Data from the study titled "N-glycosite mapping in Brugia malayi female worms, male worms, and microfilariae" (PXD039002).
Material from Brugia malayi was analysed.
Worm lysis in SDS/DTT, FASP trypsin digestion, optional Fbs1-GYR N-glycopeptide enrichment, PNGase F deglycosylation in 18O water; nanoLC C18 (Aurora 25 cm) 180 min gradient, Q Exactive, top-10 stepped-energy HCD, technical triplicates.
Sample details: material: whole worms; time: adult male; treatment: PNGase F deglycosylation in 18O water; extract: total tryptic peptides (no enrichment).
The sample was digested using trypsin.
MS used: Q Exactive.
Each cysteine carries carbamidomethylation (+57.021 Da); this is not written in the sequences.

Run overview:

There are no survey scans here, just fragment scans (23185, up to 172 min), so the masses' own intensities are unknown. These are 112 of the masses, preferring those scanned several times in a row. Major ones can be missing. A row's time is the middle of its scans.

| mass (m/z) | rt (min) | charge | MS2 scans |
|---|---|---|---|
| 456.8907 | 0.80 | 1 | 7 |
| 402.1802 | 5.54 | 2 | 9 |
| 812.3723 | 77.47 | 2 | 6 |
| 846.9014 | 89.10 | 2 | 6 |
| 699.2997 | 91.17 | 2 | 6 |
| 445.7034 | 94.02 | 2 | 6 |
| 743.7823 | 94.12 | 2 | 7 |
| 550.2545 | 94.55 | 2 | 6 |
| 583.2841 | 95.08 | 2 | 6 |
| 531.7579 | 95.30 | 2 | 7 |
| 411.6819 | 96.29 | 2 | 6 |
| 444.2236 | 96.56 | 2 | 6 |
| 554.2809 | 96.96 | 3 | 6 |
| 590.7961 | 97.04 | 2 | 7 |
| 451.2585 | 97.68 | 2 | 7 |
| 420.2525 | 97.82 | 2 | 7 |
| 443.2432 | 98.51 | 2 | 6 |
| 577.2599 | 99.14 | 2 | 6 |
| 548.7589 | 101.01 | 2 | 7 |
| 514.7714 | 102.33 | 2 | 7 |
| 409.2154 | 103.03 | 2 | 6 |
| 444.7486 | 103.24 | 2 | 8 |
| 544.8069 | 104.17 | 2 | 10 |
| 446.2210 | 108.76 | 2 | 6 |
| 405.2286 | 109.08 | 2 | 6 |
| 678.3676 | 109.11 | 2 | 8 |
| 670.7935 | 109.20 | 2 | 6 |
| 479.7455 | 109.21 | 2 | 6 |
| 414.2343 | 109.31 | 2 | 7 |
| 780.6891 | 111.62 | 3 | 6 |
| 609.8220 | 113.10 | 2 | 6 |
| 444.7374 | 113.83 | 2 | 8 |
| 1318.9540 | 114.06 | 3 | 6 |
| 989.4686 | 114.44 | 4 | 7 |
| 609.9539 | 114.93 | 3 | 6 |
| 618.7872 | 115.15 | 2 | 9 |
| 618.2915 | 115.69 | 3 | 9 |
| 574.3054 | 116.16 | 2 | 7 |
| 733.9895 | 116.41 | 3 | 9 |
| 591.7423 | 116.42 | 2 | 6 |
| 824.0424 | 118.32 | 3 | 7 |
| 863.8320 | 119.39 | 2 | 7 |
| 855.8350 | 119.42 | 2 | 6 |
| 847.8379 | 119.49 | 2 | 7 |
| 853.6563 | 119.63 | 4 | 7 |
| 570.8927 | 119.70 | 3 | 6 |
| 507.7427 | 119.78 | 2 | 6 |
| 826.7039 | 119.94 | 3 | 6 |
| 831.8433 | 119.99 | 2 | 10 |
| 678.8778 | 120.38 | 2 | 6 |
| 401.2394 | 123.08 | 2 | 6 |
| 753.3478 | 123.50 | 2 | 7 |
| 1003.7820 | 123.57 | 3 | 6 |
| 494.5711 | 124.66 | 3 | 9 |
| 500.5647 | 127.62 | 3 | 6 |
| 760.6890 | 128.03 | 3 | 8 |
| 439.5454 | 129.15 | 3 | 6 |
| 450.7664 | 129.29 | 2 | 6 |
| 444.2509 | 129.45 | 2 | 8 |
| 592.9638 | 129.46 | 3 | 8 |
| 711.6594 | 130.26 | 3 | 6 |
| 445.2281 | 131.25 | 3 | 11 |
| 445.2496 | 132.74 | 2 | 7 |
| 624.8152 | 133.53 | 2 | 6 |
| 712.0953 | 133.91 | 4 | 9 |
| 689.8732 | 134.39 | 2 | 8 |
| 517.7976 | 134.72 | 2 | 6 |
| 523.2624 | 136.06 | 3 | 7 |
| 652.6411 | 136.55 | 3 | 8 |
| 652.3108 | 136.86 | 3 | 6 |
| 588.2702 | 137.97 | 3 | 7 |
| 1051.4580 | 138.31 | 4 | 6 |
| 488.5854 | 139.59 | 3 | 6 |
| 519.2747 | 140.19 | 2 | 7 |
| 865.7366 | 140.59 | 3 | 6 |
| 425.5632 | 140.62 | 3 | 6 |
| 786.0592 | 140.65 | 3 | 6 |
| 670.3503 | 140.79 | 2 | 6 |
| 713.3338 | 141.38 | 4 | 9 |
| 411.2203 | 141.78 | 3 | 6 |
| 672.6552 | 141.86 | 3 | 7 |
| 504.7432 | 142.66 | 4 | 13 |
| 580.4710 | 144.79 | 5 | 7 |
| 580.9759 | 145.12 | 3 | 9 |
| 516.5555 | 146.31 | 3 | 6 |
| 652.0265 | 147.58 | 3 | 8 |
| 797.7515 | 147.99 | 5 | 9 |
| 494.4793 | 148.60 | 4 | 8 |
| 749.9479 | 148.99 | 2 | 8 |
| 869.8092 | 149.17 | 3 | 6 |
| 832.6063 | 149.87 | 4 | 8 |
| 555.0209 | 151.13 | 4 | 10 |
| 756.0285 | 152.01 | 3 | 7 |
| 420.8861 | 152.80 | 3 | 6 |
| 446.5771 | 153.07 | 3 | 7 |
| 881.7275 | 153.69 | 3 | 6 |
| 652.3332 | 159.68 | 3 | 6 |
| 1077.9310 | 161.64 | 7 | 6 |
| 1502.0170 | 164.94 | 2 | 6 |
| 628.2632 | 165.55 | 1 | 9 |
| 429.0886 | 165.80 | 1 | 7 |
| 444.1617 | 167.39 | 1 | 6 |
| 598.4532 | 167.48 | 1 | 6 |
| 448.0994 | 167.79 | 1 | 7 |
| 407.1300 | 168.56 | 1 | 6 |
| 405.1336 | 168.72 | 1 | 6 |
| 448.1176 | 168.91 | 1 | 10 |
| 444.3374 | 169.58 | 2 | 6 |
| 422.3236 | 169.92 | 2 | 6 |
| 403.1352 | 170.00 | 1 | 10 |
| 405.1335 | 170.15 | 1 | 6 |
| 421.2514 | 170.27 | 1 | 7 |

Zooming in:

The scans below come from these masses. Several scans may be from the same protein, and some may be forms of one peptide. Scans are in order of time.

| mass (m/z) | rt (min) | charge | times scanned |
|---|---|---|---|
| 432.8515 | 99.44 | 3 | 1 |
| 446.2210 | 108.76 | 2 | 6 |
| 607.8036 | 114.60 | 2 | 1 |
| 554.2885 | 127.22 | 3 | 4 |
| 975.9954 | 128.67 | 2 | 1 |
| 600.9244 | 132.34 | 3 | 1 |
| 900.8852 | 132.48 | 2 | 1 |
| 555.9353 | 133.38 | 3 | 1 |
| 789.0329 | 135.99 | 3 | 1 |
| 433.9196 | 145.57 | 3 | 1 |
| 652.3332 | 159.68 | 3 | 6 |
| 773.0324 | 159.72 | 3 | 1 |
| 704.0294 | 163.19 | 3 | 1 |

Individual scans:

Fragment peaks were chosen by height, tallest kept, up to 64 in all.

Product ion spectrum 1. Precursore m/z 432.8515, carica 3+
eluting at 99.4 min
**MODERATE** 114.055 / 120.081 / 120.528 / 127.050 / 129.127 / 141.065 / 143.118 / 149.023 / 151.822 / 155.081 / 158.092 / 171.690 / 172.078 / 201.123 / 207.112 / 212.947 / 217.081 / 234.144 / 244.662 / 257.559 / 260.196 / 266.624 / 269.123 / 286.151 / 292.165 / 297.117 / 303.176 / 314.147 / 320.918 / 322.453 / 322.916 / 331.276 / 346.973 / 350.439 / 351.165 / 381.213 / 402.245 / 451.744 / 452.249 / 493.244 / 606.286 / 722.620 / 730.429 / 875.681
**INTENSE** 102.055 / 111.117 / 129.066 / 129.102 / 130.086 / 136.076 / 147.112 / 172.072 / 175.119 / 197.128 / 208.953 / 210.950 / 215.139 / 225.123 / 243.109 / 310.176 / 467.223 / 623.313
Likeliest peptide: no reliable match

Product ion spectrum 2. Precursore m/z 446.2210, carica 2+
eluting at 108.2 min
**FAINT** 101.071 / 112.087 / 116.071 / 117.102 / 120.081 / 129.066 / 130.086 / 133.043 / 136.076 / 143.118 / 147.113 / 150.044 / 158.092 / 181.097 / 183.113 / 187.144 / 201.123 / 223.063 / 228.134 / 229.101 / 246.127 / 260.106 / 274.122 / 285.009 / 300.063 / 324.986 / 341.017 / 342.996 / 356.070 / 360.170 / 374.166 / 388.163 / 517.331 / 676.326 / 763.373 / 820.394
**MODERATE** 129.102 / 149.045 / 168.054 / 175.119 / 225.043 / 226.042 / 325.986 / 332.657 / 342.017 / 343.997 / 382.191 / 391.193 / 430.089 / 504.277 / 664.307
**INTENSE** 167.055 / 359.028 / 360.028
Likeliest peptide: AGVCLTDR (99%)
From: Bm7560 (Bm7560, A0A0K0JSW5)
Explained peaks: 664.307: y5 | 504.277: y4 | 175.119: y1 | 391.193: y3 | 332.657: y5(2+) | 382.191: y6(2+) | 133.043: imm. C(cam) | 228.134: b3 | 820.394: y7 | 129.066: b2 | 763.373: y6 | 101.071: a2 | 112.087: imm. R-17 | 158.092: y1-17 | 388.163: b4 | 374.166: y3-17 | 360.170: a4

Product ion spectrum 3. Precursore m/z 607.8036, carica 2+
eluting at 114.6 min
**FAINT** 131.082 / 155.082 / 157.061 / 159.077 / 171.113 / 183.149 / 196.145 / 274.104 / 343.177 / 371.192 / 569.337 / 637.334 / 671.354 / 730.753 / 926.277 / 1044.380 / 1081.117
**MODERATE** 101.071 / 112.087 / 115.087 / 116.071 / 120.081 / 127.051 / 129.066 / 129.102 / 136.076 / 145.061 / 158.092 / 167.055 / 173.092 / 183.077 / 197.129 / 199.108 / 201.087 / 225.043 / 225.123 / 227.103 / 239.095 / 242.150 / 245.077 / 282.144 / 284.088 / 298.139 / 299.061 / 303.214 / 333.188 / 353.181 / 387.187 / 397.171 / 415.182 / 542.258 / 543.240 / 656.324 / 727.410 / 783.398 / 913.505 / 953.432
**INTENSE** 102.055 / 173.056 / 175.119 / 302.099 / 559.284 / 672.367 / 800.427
Likeliest peptide: GDELQIPEASR (99%)
From: Haloacid dehalogenase-like hydrolase domain-containing protein 2 (Bm4901, A0A0H5S4Y8)
Explained peaks: 559.284: y5 | 173.056: b2 | 302.099: b3 | 672.367: y6 | 102.055: imm. E | 800.427: y7 | 175.119: y1 | 201.087: int EA | 333.188: y3 | 415.182: b4 | 173.092: int EA-28 | 101.071: imm. Q | 145.061: a2 | 227.103: int PE | 199.108: int PE-28 | 542.258: y5-17 | 242.150: int LQ | 298.139: int PEA | 284.088: b3-18 | 158.092: y1-17 | 397.171: b4-18 | 353.181: int ELQ-18 | 112.087: imm. R-17 | 543.240: b5 | 387.187: a4 | 183.077: int EA-18 | 656.324: b6 | 783.398: y7-17 | 245.077: int DE | 913.505: y8 | 371.192: int ELQ | 159.077: int AS | 274.104: a3 | 131.082: int AS-28

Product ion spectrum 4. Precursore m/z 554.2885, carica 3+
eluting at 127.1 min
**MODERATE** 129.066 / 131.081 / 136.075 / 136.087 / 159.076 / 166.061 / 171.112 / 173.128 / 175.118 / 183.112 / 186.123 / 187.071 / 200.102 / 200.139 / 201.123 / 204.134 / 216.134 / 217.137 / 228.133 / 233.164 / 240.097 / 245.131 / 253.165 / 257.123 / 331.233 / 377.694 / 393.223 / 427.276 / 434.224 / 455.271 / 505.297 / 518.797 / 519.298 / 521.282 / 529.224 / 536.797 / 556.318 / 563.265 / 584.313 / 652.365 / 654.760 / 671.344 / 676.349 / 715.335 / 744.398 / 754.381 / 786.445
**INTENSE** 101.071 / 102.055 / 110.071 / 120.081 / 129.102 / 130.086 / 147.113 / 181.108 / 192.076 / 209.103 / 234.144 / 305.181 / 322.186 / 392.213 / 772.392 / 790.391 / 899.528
Likeliest peptide: IRGQESTVNLEETGK (99%)
From: ATP synthase subunit alpha (Bm13837, A0A0K0IZ73)
Explained peaks: 209.103: y4-17(2+) | 129.102: y1-18 | 147.113: y1 | 102.055: imm. E | 790.391: y7 | 305.181: y3 | 130.086: y1-17 | 772.392: b7 | 101.071: imm. Q | 754.381: b7-18 | 563.265: y5 | 584.313: b5 | 455.271: b4 | 204.134: y2 | 676.349: y6 | 744.398: a7 | 186.123: y2-18 | 671.344: b6 | 556.318: a5 | 253.165: b2-17 | 434.224: y4 | 377.694: b7-18(2+) | 427.276: a4
Likely also present: AHLAQQQAIK, 2+, precursor 554.32. Ions: 322.186: b3 | 331.233: y3 | 393.223: b4 | 521.282: b5 | 786.445: y7 | 899.528: y8

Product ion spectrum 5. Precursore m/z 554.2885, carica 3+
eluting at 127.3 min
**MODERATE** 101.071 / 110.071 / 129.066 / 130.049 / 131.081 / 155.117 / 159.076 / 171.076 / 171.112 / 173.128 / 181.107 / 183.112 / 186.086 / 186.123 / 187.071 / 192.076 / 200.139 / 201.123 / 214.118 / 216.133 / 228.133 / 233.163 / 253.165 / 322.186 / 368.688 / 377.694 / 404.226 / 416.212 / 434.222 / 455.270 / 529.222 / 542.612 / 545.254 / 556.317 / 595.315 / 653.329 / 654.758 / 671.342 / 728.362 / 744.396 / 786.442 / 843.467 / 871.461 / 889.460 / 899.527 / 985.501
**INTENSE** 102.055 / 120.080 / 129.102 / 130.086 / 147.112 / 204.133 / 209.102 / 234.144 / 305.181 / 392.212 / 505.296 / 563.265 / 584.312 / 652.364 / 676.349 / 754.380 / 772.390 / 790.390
The same precursor as scan 4 and at about the same time. Recurring here: scan 4's b7, y1, y2, y3, y4, y5, y6 and y7.
Likeliest peptide: IRGQESTVNLEETGK (99%)
From: ATP synthase subunit alpha (Bm13837, A0A0K0IZ73)
Explained peaks: 790.390: y7 | 772.390: b7 | 102.055: imm. E | 209.102: y4-17(2+) | 129.102: y1-18 | 754.380: b7-18 | 305.181: y3 | 563.265: y5 | 147.112: y1 | 676.349: y6 | 130.086: y1-17 | 584.312: b5 | 204.133: y2 | 200.139: int NL-28 | 434.222: y4 | 455.270: b4 | 377.694: b7-18(2+) | 653.329: b6-18 | 101.071: imm. Q | 889.460: y8 | 744.396: a7 | 671.342: b6 | 183.112: int TV-18 | 228.133: int NL | 871.461: b8 | 186.123: y2-18 | 159.076: int TG | 201.123: int TV | 253.165: b2-17 | 416.212: y4-18 | 173.128: int TV-28 | 545.254: y5-18 | 556.317: a5 | 214.118: int VN | 985.501: b9 | 843.467: a8 | 131.081: int TG-28 | 186.086: int GQ

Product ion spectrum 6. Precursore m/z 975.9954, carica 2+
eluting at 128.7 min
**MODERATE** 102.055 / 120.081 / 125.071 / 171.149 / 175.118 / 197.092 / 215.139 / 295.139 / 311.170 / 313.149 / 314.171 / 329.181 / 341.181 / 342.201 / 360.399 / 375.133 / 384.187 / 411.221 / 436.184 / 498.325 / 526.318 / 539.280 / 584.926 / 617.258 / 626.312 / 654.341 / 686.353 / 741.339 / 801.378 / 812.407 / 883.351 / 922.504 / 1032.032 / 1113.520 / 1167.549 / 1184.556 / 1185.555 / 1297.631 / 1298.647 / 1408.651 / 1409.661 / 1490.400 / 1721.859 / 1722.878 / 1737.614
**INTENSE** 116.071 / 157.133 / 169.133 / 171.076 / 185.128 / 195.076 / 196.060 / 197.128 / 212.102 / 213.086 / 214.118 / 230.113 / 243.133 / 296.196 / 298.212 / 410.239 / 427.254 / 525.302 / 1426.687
Likeliest peptide: AILEVCDPNTALEPVVNP (99%)
From: Bm7560 (Bm7560, A0A0K0JSW5)
Explained peaks: 169.133: int PV-28 | 197.128: int PV | 230.113: y2 | 1426.687: b13 | 185.128: b2 | 410.239: y4-18 | 213.086: y2-17 | 296.196: int PVV | 243.133: int LE | 212.102: y2-18 | 525.302: y5 | 116.071: y1 | 427.254: b4 | 214.118: int VN | 157.133: a2 | 298.212: b3 | 295.139: int PNT-18 | 1185.555: b11 isotope | 801.378: b7 | 411.221: y4-17 | 329.181: y3 | 1184.556: b11 | 342.201: int LEV | 654.341: y6 | 102.055: imm. E | 1113.520: b10 | 1297.631: b12 | 215.139: int LE-28 | 375.133: int VCD | 384.187: int PNTA | 526.318: b5 | 1721.859: b16 | 686.353: b6 | 498.325: a5 | 314.171: int ALE | 626.312: int PNTALE | 1409.661: b13-17 | 313.149: int PNT | 311.170: y3-18

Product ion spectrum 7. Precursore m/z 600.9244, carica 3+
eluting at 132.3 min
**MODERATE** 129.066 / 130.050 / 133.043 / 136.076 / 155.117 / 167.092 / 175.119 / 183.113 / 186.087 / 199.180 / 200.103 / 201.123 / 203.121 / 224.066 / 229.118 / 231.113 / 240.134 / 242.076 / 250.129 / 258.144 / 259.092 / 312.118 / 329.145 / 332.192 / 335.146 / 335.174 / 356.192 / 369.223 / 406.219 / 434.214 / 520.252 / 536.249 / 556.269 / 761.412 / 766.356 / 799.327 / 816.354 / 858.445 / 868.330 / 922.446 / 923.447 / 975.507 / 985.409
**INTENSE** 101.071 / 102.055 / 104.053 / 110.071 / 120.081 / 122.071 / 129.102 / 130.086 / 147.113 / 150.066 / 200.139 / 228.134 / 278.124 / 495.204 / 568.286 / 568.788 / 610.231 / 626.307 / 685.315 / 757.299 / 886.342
Likeliest peptide: NIQAEEMVEFDCGMK (99%)
From: ATP synthase subunit alpha (Bm13837, A0A0K0IZ73)
Explained peaks: 886.342: y7 | 200.139: a2 | 104.053: imm. M | 129.102: y1-18 | 757.299: y6 | 147.113: y1 | 120.081: imm. F | 102.055: imm. E | 495.204: y4 | 101.071: imm. Q | 610.231: y5 | 130.086: y1-17 | 685.315: b6 | 228.134: b2 | 356.192: b3 | 335.174: y3 | 985.409: y8 | 816.354: b7 | 868.330: y7-18 | 259.092: int EE | 200.103: int QA | 229.118: int VE | 799.327: b7-17 | 329.145: int QAE | 556.269: b5 | 133.043: imm. C(cam) | 201.123: int VE-28

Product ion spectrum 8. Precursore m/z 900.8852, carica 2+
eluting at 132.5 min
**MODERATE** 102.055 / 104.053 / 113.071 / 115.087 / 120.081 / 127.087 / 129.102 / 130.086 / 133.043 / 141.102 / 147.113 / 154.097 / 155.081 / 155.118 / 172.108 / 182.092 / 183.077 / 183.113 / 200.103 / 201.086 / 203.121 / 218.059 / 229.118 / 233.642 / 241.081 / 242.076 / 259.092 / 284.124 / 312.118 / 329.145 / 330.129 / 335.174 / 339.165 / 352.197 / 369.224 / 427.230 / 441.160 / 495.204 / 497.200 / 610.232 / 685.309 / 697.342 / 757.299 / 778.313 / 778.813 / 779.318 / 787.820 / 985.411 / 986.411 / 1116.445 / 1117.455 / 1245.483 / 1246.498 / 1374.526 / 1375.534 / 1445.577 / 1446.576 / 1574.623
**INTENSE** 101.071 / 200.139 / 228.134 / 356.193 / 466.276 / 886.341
Same neutral mass as scan 7, in a different charge state and at about the same time. Recurring here: that scan's b6, y1, y3, y4, y5, y6, y7 and y8.
Likeliest peptide: NIQAEEMVEFDCGMK (99%)
From: ATP synthase subunit alpha (Bm13837, A0A0K0IZ73)
Explained peaks: 200.139: a2 | 228.134: b2 | 101.071: imm. Q | 886.341: y7 | 356.193: b3 | 495.204: y4 | 129.102: y1-18 | 757.299: y6 | 1446.576: y12 isotope | 200.103: int QA | 986.411: y8 isotope | 985.411: y8 | 1445.577: y12 | 610.232: y5 | 147.113: y1 | 102.055: imm. E | 133.043: imm. C(cam) | 120.081: imm. F | 427.230: b4 | 201.086: int AE | 779.318: y13-18(2+) 2nd isotope | 685.309: b6 | 172.108: int QA-28 | 1374.526: y11 | 259.092: int EE | 330.129: int AEE | 778.813: y13-18(2+) isotope | 329.145: int QAE | 183.077: int AE-18 | 778.313: y13-18(2+) | 130.086: y1-17 | 335.174: y3 | 1116.445: y9 | 241.081: int EE-18 | 229.118: int VE | 339.165: b3-17 | 1245.483: y10 | 312.118: int AEE-18 | 104.053: imm. M | 218.059: int CG

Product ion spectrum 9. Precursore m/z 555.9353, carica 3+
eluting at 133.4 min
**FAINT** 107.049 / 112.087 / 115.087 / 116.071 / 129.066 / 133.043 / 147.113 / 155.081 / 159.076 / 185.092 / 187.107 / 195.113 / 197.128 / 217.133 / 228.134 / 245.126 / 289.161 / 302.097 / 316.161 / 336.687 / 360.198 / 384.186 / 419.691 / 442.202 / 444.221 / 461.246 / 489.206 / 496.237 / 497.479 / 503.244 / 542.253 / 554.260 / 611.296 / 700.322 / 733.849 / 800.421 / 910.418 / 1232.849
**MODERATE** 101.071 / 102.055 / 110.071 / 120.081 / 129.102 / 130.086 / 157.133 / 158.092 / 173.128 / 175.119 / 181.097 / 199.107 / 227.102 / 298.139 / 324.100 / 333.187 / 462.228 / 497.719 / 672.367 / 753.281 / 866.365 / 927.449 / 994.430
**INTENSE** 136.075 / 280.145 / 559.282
Compared with scan 3, this peptide measures about 451.19 Da heavier. Shared peaks include that scan's y1, y3, y5, y6 and y7. Moved by the same mass: that scan's b3 to 753.281 (b6 here), b4 to 866.365 (b7 here), b5 to 994.430 (b8 here).
Likeliest peptide: YCKGDELQIPEASR (99%)
From: Haloacid dehalogenase-like hydrolase domain-containing protein 2 (Bm4901, A0A0H5S4Y8)
Explained peaks: 559.282: y5 | 136.075: imm. Y | 280.145: y5(2+) | 994.430: b8 | 175.119: y1 | 497.719: b8(2+) | 333.187: y3 | 672.367: y6 | 101.071: imm. Q | 462.228: y4 | 227.102: int PE | 199.107: int PE-28 | 102.055: imm. E | 866.365: b7 | 753.281: b6 | 158.092: y1-17 | 324.100: b2 | 298.139: int PEA | 133.043: imm. C(cam) | 800.421: y7 | 542.253: y5-17 | 302.097: int GDE | 489.206: b8-17(2+) | 112.087: imm. R-17 | 554.260: b9(2+) | 316.161: y3-17 | 444.221: y4-18 | 159.076: int AS | 336.687: y6(2+) | 245.126: y2-17

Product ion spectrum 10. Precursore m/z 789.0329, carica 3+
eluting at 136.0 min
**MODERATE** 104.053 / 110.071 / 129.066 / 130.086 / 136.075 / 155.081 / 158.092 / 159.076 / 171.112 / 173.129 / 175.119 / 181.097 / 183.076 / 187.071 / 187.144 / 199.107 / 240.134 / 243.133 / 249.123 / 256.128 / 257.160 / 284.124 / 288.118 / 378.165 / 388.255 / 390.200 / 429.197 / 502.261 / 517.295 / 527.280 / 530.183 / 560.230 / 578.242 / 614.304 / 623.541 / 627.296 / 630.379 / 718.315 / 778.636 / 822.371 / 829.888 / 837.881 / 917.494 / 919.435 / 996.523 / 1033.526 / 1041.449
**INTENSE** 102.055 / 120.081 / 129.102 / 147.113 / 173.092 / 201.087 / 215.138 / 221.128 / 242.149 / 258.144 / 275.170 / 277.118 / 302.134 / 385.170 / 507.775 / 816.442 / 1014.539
Likeliest peptide: EATFELMGEDNNPTGELEIQK (99%)
From: Sulfide:quinone oxidoreductase, mitochondrial (Bm3157, A0A4E9F9M1)
Explained peaks: 120.081: imm. F | 1014.539: y9 | 221.128: int TF-28 | 507.775: y9(2+) | 129.102: y1-18 | 816.442: y7 | 277.118: int FE | 102.055: a1 | 147.113: y1 | 173.092: a2 | 258.144: y2-17 | 242.149: int IQ | 385.170: int PTGE | 302.134: b3 | 275.170: y2 | 201.087: b2 | 215.138: int EL-28 | 388.255: y3 | 181.097: int PT-18 | 187.071: int GE | 560.230: b5-18 | 243.133: int EL | 249.123: int TF | 130.086: y1-17 | 284.124: b3-18 | 627.296: int PTGELE | 288.118: int TGE | 578.242: b5 | 159.076: int TG | 199.107: int PT | 183.076: b2-18 | 630.379: y5 | 996.523: y9-18 | 378.165: int TFE | 917.494: y8 | 104.053: imm. M | 390.200: int FEL | 257.160: y2-18 | 837.881: y15(2+) | 822.371: b7 | 429.197: int GELE | 256.128: int PTG | 171.112: int PT-28 | 517.295: y4

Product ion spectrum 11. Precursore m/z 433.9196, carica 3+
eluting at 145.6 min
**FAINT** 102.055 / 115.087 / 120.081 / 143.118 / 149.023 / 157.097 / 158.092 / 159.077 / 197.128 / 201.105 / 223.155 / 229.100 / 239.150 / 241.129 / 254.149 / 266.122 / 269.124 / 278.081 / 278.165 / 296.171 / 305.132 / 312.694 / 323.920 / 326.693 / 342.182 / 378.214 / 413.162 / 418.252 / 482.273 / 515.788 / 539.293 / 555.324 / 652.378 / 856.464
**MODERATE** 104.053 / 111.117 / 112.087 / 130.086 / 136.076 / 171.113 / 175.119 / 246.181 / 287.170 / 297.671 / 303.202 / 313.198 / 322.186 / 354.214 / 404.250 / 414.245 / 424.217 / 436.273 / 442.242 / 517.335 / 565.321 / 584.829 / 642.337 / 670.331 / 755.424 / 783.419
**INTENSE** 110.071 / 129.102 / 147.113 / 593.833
Likeliest peptide: IGVREPMLTGVK (99%)
From: ATP synthase subunit alpha (Bm13837, A0A0K0IZ73)
Explained peaks: 593.833: y11(2+) | 129.102: y1-18 | 147.113: y1 | 130.086: y1-17 | 404.250: y4 | 783.419: b7 | 584.829: y11-18(2+) | 303.202: y3 | 565.321: y10(2+) | 517.335: y5 | 755.424: a7 | 313.198: int GVR | 442.242: int GVRE | 112.087: imm. R-17 | 246.181: y2 | 171.113: b2 | 104.053: imm. M | 229.100: int PM | 157.097: int GV | 102.055: imm. E | 555.324: b5 | 143.118: a2 | 201.105: int PM-28 | 159.077: int TG | 856.464: y8-18 | 515.788: y9(2+) | 278.165: b5(2+) | 652.378: b6 | 482.273: int VREP | 342.182: int PML | 326.693: b6(2+)

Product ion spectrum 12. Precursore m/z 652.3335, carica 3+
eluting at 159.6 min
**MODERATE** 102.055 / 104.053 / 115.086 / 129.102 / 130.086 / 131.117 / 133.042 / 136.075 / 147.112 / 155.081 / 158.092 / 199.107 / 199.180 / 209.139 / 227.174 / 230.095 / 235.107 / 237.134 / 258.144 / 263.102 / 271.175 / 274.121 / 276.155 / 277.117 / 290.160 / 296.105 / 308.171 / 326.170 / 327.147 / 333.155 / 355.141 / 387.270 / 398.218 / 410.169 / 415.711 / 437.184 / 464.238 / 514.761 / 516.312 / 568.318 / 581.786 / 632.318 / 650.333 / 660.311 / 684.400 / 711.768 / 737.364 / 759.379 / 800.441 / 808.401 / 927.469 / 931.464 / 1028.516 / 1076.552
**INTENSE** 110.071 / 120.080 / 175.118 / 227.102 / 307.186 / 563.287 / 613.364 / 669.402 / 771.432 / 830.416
Likeliest peptide: FDFIHVAPPCSAPEVLR (99%)
From: Sulfide:quinone oxidoreductase, mitochondrial (Bm3157, A0A4E9F9M1)
Explained peaks: 120.080: imm. F | 613.364: y5 | 830.416: b7 | 110.071: imm. H | 771.432: y7 | 563.287: y10(2+) | 307.186: y5(2+) | 227.102: int PE | 175.118: y1 | 464.238: b8(2+) | 759.379: b6 | 263.102: b2 | 660.311: b5 | 326.170: int PEV | 684.400: y6 | 931.464: y8 | 387.270: y3 | 102.055: imm. E | 1028.516: y9 | 514.761: y9(2+) | 410.169: b3 | 235.107: a2 | 516.312: y4 | 199.107: int PE-28 | 632.318: a5 | 133.042: imm. C(cam) | 355.141: int PPC | 398.218: int FIH | 927.469: b8 | 158.092: y1-17 | 237.134: int HV | 415.711: b7(2+) | 209.139: int HV-28 | 308.171: int HVA | 271.175: y2-17

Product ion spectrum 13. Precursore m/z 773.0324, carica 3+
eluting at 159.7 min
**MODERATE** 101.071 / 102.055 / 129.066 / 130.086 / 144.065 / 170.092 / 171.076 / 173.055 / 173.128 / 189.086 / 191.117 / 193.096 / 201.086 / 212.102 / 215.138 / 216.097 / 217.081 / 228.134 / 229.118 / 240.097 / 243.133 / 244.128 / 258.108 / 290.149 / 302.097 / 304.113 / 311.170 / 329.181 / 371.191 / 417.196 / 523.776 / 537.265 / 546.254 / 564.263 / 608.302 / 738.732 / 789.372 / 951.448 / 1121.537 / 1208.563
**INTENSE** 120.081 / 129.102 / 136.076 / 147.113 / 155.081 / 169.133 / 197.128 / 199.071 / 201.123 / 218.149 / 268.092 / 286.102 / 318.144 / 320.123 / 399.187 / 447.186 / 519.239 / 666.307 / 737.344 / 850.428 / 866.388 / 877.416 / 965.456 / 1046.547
Likeliest peptide: DTSLFPGYEVSGVVEAFGDEAK (99%)
From: Bm7560 (Bm7560, A0A0K0JSW5)
Explained peaks: 120.081: imm. F | 286.102: b3-18 | 737.344: y7 | 136.076: imm. Y | 155.081: int PG | 218.149: y2 | 866.388: y8 | 447.186: int PGYE | 519.239: y5 | 129.102: y1-18 | 147.113: y1 | 877.416: y17(2+) | 199.071: b2-18 | 666.307: y6 | 399.187: b4-18 | 201.123: y2-17 | 965.456: y9 | 318.144: int PGY | 320.123: int FGD | 217.081: b2 | 329.181: y3-18 | 546.254: b5-18 | 564.263: b5 | 229.118: int EV | 189.086: a2 | 102.055: imm. E | 304.113: b3 | 417.196: b4 | 1121.537: y11 | 130.086: y1-17 | 201.086: int EA | 173.055: int GD | 302.097: int GDE | 244.128: int VSG

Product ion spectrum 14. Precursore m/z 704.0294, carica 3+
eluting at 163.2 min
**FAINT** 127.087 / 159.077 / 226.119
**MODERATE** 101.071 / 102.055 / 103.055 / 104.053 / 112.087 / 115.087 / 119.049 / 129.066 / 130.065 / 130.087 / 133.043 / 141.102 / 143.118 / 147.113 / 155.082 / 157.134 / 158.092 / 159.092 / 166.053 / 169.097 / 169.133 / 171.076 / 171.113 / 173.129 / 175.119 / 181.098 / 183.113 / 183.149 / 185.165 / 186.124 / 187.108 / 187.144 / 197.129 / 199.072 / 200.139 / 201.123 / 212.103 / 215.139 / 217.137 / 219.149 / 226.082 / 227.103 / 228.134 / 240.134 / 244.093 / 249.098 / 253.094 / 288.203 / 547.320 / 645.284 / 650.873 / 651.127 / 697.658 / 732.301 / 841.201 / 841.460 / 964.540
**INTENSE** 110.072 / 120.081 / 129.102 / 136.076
Likeliest peptide: none found

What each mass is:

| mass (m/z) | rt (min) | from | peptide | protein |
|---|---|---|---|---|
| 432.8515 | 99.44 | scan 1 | unlabelled | - |
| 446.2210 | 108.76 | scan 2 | AGVCLTDR | Bm7560 (A0A0K0JSW5) |
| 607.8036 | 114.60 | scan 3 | GDELQIPEASR | Haloacid dehalogenase-like hydrolase domain-containing protein 2 (A0A0H5S4Y8) |
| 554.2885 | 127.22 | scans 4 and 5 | IRGQESTVNLEETGK | ATP synthase subunit alpha (A0A0K0IZ73) |
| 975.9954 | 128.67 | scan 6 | AILEVCDPNTALEPVVNP | Bm7560 (A0A0K0JSW5) |
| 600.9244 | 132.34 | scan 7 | NIQAEEMVEFDCGMK | ATP synthase subunit alpha (A0A0K0IZ73) |
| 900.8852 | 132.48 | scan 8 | NIQAEEMVEFDCGMK | ATP synthase subunit alpha (A0A0K0IZ73) |
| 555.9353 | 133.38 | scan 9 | YCKGDELQIPEASR | Haloacid dehalogenase-like hydrolase domain-containing protein 2 (A0A0H5S4Y8) |
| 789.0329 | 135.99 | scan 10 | EATFELMGEDNNPTGELEIQK | Sulfide:quinone oxidoreductase, mitochondrial (A0A4E9F9M1) |
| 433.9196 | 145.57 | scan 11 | IGVREPMLTGVK | ATP synthase subunit alpha (A0A0K0IZ73) |
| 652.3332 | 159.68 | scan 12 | FDFIHVAPPCSAPEVLR | Sulfide:quinone oxidoreductase, mitochondrial (A0A4E9F9M1) |
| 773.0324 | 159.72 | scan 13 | DTSLFPGYEVSGVVEAFGDEAK | Bm7560 (A0A0K0JSW5) |
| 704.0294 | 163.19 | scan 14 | unlabelled | - |

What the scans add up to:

- Scans 2, 6 and 13: 3 peptides of Bm7560 (Bm7560, A0A0K0JSW5). These scans cover residues 44-51, 67-88 and 347-364 of its 364 residues.
- Scans 3 and 9: 2 peptides of Haloacid dehalogenase-like hydrolase domain-containing protein 2 (Bm4901, A0A0H5S4Y8). These scans cover residues 230-243 of its 262 residues.
- Scans 4, 5, 7, 8 and 11: 3 peptides of ATP synthase subunit alpha (Bm13837, A0A0K0IZ73). These scans cover residues 42-56, 72-86 and 166-177 of its 536 residues.
- Scans 10 and 12: 2 peptides of Sulfide:quinone oxidoreductase, mitochondrial (Bm3157, A0A4E9F9M1). These scans cover residues 241-278 of its 425 residues.